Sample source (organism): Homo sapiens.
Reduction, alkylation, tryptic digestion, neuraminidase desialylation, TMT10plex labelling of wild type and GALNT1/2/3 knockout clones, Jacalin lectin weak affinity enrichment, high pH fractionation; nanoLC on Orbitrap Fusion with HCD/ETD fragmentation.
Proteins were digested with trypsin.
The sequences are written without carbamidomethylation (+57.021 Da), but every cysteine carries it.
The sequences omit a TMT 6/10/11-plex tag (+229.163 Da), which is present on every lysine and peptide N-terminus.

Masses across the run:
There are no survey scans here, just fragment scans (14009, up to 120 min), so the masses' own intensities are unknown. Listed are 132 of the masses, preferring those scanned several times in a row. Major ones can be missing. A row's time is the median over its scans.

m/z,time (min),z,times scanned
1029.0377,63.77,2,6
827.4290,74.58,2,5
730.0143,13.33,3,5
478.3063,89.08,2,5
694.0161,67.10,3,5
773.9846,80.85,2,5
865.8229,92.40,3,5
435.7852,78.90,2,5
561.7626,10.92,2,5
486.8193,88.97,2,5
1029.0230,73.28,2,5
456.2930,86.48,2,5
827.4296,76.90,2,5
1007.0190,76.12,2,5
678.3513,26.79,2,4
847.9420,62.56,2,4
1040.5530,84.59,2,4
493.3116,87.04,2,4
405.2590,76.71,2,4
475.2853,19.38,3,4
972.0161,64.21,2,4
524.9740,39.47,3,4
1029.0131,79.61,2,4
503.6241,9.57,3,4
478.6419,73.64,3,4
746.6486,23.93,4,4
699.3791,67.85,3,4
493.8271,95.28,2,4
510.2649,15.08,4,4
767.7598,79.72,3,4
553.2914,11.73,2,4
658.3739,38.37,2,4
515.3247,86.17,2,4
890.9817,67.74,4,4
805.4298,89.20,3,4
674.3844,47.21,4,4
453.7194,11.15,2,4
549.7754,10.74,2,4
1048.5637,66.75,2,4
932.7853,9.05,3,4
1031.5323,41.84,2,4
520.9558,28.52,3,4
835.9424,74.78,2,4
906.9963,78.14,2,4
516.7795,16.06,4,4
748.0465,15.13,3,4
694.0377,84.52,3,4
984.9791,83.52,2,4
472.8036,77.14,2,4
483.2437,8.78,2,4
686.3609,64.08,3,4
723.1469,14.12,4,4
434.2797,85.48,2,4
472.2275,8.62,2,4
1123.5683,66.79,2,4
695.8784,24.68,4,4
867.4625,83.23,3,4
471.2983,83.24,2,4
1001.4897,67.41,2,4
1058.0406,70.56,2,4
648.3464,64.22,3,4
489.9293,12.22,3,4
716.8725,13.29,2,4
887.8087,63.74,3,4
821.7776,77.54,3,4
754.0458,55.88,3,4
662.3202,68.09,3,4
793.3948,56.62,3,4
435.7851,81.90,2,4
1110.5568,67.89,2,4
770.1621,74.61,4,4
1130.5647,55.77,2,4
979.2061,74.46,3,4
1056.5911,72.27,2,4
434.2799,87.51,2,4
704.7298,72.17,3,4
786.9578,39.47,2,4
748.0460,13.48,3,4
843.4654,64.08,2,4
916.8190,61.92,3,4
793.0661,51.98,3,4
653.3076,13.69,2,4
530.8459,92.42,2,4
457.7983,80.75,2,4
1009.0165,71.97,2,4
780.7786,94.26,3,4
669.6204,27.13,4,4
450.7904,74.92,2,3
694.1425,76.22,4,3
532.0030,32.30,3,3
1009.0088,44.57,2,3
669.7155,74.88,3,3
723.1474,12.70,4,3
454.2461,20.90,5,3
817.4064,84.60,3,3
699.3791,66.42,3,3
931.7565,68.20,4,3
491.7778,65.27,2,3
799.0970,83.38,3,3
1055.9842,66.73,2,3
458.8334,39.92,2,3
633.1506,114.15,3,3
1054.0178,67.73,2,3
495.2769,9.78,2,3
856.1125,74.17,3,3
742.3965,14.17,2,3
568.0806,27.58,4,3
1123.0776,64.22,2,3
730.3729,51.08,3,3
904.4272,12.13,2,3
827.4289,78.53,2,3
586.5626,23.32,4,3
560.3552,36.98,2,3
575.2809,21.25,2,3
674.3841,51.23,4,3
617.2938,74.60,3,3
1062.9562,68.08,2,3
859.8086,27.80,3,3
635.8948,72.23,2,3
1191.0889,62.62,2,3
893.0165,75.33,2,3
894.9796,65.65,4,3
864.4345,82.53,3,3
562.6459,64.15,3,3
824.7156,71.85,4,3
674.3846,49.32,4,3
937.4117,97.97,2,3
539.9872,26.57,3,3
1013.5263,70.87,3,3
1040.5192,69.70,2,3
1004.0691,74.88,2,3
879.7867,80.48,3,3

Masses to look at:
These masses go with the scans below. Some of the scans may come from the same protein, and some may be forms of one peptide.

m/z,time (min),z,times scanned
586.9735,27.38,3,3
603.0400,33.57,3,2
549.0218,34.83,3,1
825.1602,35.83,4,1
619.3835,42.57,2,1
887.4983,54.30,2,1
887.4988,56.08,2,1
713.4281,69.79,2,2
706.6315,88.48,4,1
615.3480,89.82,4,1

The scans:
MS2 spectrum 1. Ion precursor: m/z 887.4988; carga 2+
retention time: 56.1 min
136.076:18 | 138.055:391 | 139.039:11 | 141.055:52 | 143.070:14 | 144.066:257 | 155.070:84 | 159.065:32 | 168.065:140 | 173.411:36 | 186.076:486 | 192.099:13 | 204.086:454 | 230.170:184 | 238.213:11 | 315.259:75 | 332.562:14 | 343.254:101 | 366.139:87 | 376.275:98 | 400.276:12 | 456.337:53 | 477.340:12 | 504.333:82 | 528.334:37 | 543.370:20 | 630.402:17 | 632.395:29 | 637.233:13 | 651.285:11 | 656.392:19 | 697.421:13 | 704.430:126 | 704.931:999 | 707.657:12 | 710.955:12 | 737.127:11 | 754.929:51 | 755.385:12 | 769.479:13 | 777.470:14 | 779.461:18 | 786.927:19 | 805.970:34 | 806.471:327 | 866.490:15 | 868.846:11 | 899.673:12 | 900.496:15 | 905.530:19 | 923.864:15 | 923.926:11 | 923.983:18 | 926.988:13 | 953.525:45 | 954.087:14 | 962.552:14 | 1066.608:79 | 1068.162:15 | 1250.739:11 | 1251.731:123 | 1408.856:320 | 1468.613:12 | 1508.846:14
Candidate sequences:
1. ILSSFQGAK + O-linked sugar of composition HexNAc1Hex1 (+365.132 Da) (site open) (90%)
Explained peaks:
m/z 138.055: ox HexNAc fragment
m/z 144.066: ox HexNAc fragment
m/z 168.065: ox HexNAc-2H2O
m/z 186.076: ox HexNAc-H2O
m/z 204.086: ox HexNAc
m/z 230.170: whole tag
m/z 315.259: a_1
m/z 343.254: b_1
m/z 366.139: ox HexHexNAc
m/z 376.275: y_1
m/z 456.337: b_2
m/z 504.333: y_3
m/z 543.370: b_3
m/z 630.402: b_4
m/z 632.395: y_4
m/z 704.931: Y0++
m/z 777.470: b_5
m/z 779.461: y_5
m/z 806.471: Y1++
m/z 866.490: y_6
m/z 905.530: b_6
m/z 953.525: y_7
m/z 962.552: b_7
m/z 1066.608: y_8
m/z 1408.856: Y0

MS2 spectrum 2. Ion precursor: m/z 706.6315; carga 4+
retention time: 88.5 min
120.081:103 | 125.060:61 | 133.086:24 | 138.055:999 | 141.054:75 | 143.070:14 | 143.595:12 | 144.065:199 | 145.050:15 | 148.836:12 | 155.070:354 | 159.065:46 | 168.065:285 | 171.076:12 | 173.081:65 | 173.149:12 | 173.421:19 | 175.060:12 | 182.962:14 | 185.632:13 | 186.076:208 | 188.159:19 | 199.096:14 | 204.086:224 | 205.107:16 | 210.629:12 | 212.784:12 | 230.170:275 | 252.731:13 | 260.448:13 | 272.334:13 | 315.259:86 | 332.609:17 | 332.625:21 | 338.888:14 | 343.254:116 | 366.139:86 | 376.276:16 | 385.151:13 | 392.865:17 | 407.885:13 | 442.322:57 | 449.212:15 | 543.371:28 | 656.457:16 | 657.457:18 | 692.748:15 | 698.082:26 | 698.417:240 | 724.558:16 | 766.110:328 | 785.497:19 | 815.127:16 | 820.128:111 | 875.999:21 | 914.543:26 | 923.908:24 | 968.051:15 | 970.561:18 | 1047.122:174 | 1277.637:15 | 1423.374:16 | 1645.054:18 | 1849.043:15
Candidate sequences:
1. LVTLEEFLASTQRK, carrying O-linked sugar of composition HexNAc2Hex2 (+730.264 Da) at an undetermined site (90%)
Explained peaks:
m/z 120.081: imm. F
m/z 138.055: ox HexNAc fragment
m/z 144.065: ox HexNAc fragment
m/z 168.065: ox HexNAc-2H2O
m/z 186.076: ox HexNAc-H2O
m/z 204.086: ox HexNAc
m/z 230.170: whole tag
m/z 315.259: a_1
m/z 343.254: b_1
m/z 366.139: ox HexHexNAc
m/z 376.276: y_1
m/z 442.322: b_2
m/z 543.371: b_3
m/z 656.457: b_4
m/z 698.417: Y0+++
m/z 766.110: Y1+++
m/z 785.497: b_5
m/z 875.999: y_13++
m/z 914.543: b_6
m/z 1047.122: Y0++

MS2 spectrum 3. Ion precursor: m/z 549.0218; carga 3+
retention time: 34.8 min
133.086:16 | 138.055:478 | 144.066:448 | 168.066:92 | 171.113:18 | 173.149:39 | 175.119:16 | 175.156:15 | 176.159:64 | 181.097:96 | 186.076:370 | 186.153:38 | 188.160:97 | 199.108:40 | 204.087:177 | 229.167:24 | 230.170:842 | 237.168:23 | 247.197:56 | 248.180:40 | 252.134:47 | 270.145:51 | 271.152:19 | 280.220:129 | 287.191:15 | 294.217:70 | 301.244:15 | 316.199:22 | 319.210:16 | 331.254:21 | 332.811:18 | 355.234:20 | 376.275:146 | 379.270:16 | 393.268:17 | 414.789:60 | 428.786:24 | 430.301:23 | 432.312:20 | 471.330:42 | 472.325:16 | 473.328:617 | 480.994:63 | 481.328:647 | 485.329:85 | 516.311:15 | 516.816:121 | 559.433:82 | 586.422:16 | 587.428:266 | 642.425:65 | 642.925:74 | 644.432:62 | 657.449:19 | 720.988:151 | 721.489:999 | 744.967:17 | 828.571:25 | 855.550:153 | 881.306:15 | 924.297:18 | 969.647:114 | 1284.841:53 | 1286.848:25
Candidate sequences:
1. KPT[Glycan:O-HexNAc1]AIPK (90%)
Explained peaks:
m/z 138.055: ox HexNAc fragment
m/z 144.066: ox HexNAc fragment
m/z 168.066: ox HexNAc-2H2O
m/z 171.113: int(PT-CO)
m/z 181.097: int(PT-H2O)
m/z 186.076: ox HexNAc-H2O
m/z 199.108: int(PT)
m/z 204.087: ox HexNAc
m/z 230.170: whole tag
m/z 237.168: y_2++
m/z 252.134: int(PTA-H2O)
m/z 270.145: int(PTA)
m/z 294.217: b_1++
m/z 376.275: y_1
m/z 393.268: b_3++
m/z 428.786: b_4++
m/z 473.328: y_2
m/z 481.328: Y0+++
m/z 485.329: b_5++
m/z 559.433: a_1
m/z 587.428: b_1
m/z 657.449: y_4
m/z 721.489: Y0++
m/z 855.550: y_6
m/z 969.647: b_5

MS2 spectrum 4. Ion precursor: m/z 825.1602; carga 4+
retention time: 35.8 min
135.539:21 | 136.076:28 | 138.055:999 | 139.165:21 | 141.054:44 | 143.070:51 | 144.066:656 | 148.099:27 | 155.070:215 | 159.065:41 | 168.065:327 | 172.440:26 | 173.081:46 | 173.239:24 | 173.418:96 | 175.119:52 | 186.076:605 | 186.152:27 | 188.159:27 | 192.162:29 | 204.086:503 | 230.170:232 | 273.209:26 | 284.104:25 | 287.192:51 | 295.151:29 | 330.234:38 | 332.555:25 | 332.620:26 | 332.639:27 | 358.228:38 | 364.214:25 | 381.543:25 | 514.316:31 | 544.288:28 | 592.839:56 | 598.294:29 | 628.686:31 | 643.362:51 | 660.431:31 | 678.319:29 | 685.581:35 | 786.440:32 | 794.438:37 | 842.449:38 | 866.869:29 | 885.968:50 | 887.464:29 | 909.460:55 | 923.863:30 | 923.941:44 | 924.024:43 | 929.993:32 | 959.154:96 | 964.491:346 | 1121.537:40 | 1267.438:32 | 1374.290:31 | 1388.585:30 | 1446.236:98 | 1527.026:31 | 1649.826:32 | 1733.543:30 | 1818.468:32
Candidate sequences: unassigned

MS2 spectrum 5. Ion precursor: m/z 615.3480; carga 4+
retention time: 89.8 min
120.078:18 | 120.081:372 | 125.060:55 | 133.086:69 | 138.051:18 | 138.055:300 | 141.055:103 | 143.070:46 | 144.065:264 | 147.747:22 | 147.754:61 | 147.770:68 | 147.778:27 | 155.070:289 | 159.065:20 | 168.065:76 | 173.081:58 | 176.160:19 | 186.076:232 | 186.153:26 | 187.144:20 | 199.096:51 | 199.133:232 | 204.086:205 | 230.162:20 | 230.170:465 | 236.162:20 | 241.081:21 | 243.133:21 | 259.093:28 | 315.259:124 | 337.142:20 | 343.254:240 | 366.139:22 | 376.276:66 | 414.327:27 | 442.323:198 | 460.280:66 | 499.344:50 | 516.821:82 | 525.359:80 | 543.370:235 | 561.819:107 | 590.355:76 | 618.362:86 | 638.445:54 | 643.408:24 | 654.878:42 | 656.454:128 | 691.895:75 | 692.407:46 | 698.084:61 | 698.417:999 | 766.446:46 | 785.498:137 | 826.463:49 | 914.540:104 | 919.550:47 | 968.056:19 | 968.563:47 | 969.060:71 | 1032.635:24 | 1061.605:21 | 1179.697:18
Candidate sequences:
1. LVTLEEFLASTQRK with O-linked sugar of composition HexNAc1Hex1 (+365.132 Da); the site is not settled (90%)
Explained peaks:
m/z 120.081: imm. F
m/z 138.055: ox HexNAc fragment
m/z 144.065: ox HexNAc fragment
m/z 168.065: ox HexNAc-2H2O
m/z 186.076: ox HexNAc-H2O
m/z 204.086: ox HexNAc
m/z 230.170: whole tag
m/z 241.081: int(EE-H2O)
m/z 243.133: int(LE)
m/z 259.093: int(EE)
m/z 315.259: a_1
m/z 343.254: b_1
m/z 366.139: ox HexHexNAc
m/z 376.276: y_1
m/z 414.327: a_2
m/z 442.323: b_2
m/z 460.280: y_6++
m/z 516.821: y_7++
m/z 525.359: b_3-H2O
m/z 543.370: b_3
m/z 590.355: y_8++
m/z 638.445: b_4-H2O
m/z 643.408: y_3-NH3
m/z 654.878: y_9++
m/z 656.454: b_4
m/z 698.417: Y0+++
m/z 785.498: b_5
m/z 826.463: y_12++
m/z 914.540: b_6
m/z 919.550: y_6
m/z 1032.635: y_7
m/z 1061.605: b_7
m/z 1179.697: y_8

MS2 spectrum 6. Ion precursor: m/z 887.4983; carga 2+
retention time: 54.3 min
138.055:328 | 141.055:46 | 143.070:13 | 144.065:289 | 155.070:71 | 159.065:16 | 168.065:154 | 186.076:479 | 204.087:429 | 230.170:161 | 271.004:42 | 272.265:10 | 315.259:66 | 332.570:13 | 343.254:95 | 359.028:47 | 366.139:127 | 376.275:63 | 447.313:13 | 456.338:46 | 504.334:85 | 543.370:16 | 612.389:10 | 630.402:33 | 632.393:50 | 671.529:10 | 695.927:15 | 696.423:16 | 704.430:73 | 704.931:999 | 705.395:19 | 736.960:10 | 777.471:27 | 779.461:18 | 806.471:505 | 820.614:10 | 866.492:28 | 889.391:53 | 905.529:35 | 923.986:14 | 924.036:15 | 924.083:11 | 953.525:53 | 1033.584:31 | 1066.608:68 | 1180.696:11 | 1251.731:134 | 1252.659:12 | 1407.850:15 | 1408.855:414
Candidate sequences:
1. ILSSFQGAK + O-linked sugar of composition HexNAc1Hex1 (+365.132 Da) (site open) (90%)
Explained peaks:
m/z 138.055: ox HexNAc fragment
m/z 144.065: ox HexNAc fragment
m/z 168.065: ox HexNAc-2H2O
m/z 186.076: ox HexNAc-H2O
m/z 204.087: ox HexNAc
m/z 230.170: whole tag
m/z 315.259: a_1
m/z 343.254: b_1
m/z 366.139: ox HexHexNAc
m/z 376.275: y_1
m/z 447.313: y_2
m/z 456.338: b_2
m/z 504.334: y_3
m/z 543.370: b_3
m/z 612.389: b_4-H2O
m/z 630.402: b_4
m/z 632.393: y_4
m/z 704.931: Y0++
m/z 777.471: b_5
m/z 779.461: y_5
m/z 806.471: Y1++
m/z 866.492: y_6
m/z 905.529: b_6
m/z 953.525: y_7
m/z 1033.584: b_8
m/z 1066.608: y_8
m/z 1408.855: Y0

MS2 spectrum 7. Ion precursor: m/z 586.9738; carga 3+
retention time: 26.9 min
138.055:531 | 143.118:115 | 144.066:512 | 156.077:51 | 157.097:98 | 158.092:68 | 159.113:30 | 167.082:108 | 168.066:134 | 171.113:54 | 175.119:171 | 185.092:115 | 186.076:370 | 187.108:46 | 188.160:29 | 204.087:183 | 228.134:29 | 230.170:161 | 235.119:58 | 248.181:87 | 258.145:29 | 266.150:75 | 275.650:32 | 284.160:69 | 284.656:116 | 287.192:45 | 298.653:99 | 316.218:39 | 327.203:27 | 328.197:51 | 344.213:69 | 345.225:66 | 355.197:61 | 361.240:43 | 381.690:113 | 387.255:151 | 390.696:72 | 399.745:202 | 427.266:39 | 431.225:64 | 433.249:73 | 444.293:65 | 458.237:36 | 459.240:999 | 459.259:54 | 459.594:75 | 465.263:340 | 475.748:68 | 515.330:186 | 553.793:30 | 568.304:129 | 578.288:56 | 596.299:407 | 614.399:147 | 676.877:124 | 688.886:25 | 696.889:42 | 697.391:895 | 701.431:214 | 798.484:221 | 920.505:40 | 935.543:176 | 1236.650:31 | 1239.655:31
Candidate sequences:
1. GGDHPS[Glycan:O-HexNAc1Hex1]VAVGIR (90%)
Explained peaks:
m/z 138.055: ox HexNAc fragment
m/z 143.118: int(VA-CO)
m/z 144.066: ox HexNAc fragment
m/z 157.097: int(VG)
m/z 158.092: y_1-NH3
m/z 159.113: int(SV-CO)
m/z 167.082: int(PS-H2O)
m/z 168.066: ox HexNAc-2H2O
m/z 171.113: int(VA)
m/z 175.119: y_1
m/z 185.092: int(PS)
m/z 186.076: ox HexNAc-H2O
m/z 187.108: int(SV)
m/z 204.087: ox HexNAc
m/z 228.134: int(AVG)
m/z 230.170: whole tag
m/z 235.119: int(HP)
m/z 258.145: int(SVA)
m/z 266.150: int(PSV-H2O)
m/z 284.160: int(PSV)
m/z 287.192: b_1
m/z 298.653: b_4++
m/z 316.218: a_2
m/z 327.203: int(VAVG)
m/z 328.197: y_3-NH3
m/z 344.213: b_2
m/z 345.225: y_3
m/z 355.197: int(PSVA)
m/z 381.690: b_6-H2O++
m/z 390.696: b_6++
m/z 399.745: y_8++
m/z 427.266: y_4-NH3
m/z 431.225: b_7-H2O++
m/z 444.293: y_4
m/z 459.240: b_3
m/z 465.263: Y0+++
m/z 475.748: b_8++
m/z 515.330: y_5
m/z 553.793: b_10++
m/z 568.304: a_4
m/z 578.288: b_4-H2O
m/z 596.299: b_4
m/z 614.399: y_6
m/z 697.391: Y0++
m/z 701.431: y_7
m/z 798.484: y_8
m/z 935.543: y_9

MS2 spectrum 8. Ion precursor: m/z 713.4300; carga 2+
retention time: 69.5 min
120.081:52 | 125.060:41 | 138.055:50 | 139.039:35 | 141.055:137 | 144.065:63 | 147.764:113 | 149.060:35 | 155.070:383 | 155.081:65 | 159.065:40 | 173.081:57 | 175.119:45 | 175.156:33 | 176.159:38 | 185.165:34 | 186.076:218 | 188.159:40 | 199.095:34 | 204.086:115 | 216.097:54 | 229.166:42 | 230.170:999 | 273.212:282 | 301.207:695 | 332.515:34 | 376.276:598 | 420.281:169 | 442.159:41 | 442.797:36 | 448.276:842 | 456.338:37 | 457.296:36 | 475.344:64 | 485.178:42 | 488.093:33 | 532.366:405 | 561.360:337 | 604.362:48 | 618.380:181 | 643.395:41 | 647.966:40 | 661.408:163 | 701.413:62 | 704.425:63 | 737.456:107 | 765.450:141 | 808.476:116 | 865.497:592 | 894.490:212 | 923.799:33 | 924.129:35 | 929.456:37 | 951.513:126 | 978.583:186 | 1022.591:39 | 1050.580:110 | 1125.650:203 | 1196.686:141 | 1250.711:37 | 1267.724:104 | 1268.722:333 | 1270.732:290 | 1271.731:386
Candidate sequences:
1. AFIGFEGVK (99%)
Explained peaks:
m/z 120.081: imm. F
m/z 230.170: whole tag
m/z 273.212: a_1
m/z 301.207: b_1
m/z 376.276: y_1
m/z 420.281: a_2
m/z 448.276: b_2
m/z 475.344: y_2
m/z 532.366: y_3
m/z 561.360: b_3
m/z 618.380: b_4
m/z 643.395: y_4-H2O
m/z 661.408: y_4
m/z 704.425: parent-H2O++
m/z 737.456: a_5
m/z 765.450: b_5
m/z 808.476: y_5
m/z 865.497: y_6
m/z 894.490: b_6
m/z 951.513: b_7
m/z 978.583: y_7
m/z 1022.591: a_8
m/z 1050.580: b_8
m/z 1125.650: y_8

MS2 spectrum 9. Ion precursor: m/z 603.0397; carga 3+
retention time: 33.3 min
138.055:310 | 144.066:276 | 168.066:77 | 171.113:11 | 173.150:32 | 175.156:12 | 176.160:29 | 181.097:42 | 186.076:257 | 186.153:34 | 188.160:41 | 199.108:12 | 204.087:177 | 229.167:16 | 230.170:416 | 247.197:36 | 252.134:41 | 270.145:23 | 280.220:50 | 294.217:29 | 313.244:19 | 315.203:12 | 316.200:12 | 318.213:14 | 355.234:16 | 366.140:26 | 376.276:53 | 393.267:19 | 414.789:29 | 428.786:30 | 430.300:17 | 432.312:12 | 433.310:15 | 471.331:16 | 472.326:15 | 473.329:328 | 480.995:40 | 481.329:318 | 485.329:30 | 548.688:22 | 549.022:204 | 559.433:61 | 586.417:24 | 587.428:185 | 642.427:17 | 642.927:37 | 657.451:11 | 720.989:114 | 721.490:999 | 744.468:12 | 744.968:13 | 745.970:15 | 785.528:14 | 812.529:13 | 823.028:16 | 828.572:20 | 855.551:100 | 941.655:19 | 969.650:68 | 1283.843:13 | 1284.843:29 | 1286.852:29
Candidate sequences:
1. KPT[Glycan:O-HexNAc1Hex1]AIPK (90%)
Explained peaks:
m/z 138.055: ox HexNAc fragment
m/z 144.066: ox HexNAc fragment
m/z 168.066: ox HexNAc-2H2O
m/z 171.113: int(PT-CO)
m/z 181.097: int(PT-H2O)
m/z 186.076: ox HexNAc-H2O
m/z 199.108: int(PT)
m/z 204.087: ox HexNAc
m/z 230.170: whole tag
m/z 252.134: int(PTA-H2O)
m/z 270.145: int(PTA)
m/z 294.217: b_1++
m/z 366.140: ox HexHexNAc
m/z 376.276: y_1
m/z 393.267: b_3++
m/z 428.786: b_4++
m/z 473.329: y_2
m/z 481.329: Y0+++
m/z 485.329: b_5++
m/z 549.022: Y1+++
m/z 559.433: a_1
m/z 586.417: y_3
m/z 587.428: b_1
m/z 657.451: y_4
m/z 721.490: Y0++
m/z 785.528: b_3
m/z 823.028: Y1++
m/z 855.551: y_6
m/z 941.655: a_5
m/z 969.650: b_5

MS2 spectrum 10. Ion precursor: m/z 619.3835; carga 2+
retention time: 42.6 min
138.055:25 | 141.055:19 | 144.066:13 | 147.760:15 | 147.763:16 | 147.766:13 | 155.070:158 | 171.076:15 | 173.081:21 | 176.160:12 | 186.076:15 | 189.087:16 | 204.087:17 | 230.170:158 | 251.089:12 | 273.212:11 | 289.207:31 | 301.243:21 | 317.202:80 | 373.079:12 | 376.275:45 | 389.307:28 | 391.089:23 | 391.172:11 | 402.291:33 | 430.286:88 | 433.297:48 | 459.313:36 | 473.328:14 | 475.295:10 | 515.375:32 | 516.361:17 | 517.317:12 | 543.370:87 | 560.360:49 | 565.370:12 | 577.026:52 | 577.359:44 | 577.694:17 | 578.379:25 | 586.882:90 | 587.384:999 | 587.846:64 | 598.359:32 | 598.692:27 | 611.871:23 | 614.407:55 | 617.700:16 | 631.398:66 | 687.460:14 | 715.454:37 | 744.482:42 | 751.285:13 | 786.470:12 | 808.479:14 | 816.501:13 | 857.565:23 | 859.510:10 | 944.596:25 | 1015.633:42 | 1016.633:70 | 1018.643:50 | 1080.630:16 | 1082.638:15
Candidate sequences:
1. SLLATM[Oxidation]K (98%)
Explained peaks:
m/z 230.170: whole tag
m/z 289.207: a_1
m/z 317.202: b_1
m/z 376.275: y_1
m/z 402.291: a_2
m/z 430.286: b_2
m/z 459.313: y_2-CH4SO
m/z 515.375: a_3
m/z 543.370: b_3
m/z 560.360: y_3-CH4SO
m/z 587.384: parent-CH4SO++
m/z 614.407: b_4
m/z 631.398: y_4-CH4SO
m/z 687.460: a_5
m/z 715.454: b_5
m/z 744.482: y_5-CH4SO
m/z 808.479: y_5
m/z 857.565: y_6-CH4SO

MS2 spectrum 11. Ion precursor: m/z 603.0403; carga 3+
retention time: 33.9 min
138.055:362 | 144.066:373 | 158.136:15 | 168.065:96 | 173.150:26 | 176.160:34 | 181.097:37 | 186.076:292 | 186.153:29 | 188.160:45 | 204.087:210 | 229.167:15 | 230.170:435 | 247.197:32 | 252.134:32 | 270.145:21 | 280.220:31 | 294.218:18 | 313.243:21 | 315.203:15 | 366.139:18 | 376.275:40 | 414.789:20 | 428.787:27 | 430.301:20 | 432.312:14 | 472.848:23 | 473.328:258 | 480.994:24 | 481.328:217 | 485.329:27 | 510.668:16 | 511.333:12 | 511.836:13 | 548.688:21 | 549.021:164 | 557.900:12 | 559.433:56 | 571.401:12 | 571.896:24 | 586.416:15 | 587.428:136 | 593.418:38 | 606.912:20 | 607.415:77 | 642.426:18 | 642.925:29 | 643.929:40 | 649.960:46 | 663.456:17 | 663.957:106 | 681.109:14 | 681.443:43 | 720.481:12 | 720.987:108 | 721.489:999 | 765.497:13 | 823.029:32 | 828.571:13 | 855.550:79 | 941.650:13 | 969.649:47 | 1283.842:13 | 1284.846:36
Candidate sequences:
1. KPT[Glycan:O-HexNAc1Hex1]AIPK (90%)
Explained peaks:
m/z 138.055: ox HexNAc fragment
m/z 144.066: ox HexNAc fragment
m/z 168.065: ox HexNAc-2H2O
m/z 186.076: ox HexNAc-H2O
m/z 204.087: ox HexNAc
m/z 230.170: whole tag
m/z 252.134: int(PTA-H2O)
m/z 270.145: int(PTA)
m/z 294.218: b_1++
m/z 366.139: ox HexHexNAc
m/z 376.275: y_1
m/z 428.787: b_4++
m/z 473.328: y_2
m/z 481.328: Y0+++
m/z 485.329: b_5++
m/z 549.021: Y1+++
m/z 559.433: a_1
m/z 586.416: y_3
m/z 587.428: b_1
m/z 721.489: Y0++
m/z 823.029: Y1++
m/z 855.550: y_6
m/z 941.650: a_5
m/z 969.649: b_5

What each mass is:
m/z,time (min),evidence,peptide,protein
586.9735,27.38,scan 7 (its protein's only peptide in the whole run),GGDHPS[Glycan:O-HexNAc1Hex1]VAVGIR,MGAT2 (rests on one peptide)
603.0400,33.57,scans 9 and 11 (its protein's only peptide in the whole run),KPT[Glycan:O-HexNAc1Hex1]AIPK,CD99 (rests on one peptide)
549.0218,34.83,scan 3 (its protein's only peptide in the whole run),KPT[Glycan:O-HexNAc1]AIPK,CD99 (rests on one peptide)
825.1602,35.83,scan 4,unknown,-
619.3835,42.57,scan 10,SLLATM[Oxidation]K,DSP
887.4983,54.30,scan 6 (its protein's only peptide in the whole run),ILSSFQGAK + O-linked sugar of composition HexNAc1Hex1 (+365.132 Da) (site open),CHSY3 (rests on one peptide)
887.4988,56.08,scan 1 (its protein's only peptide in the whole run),"ILSSFQGAK plus O-linked sugar of composition HexNAc1Hex1 (+365.132 Da), site not determined",CHSY3 (rests on one peptide)
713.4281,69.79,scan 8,AFIGFEGVK,DSP
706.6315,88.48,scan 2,"LVTLEEFLASTQRK, carrying O-linked sugar of composition HexNAc2Hex2 (+730.264 Da) at an undetermined site",NUCB1
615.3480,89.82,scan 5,"LVTLEEFLASTQRK and O-linked sugar of composition HexNAc1Hex1 (+365.132 Da), position not fixed by the fragments",NUCB1

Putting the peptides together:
- Scans 8 and 10: 2 peptides of Desmoplakin (DSP, P15924). These scans cover residues 823-829 and 2694-2702 of its 2871 residues.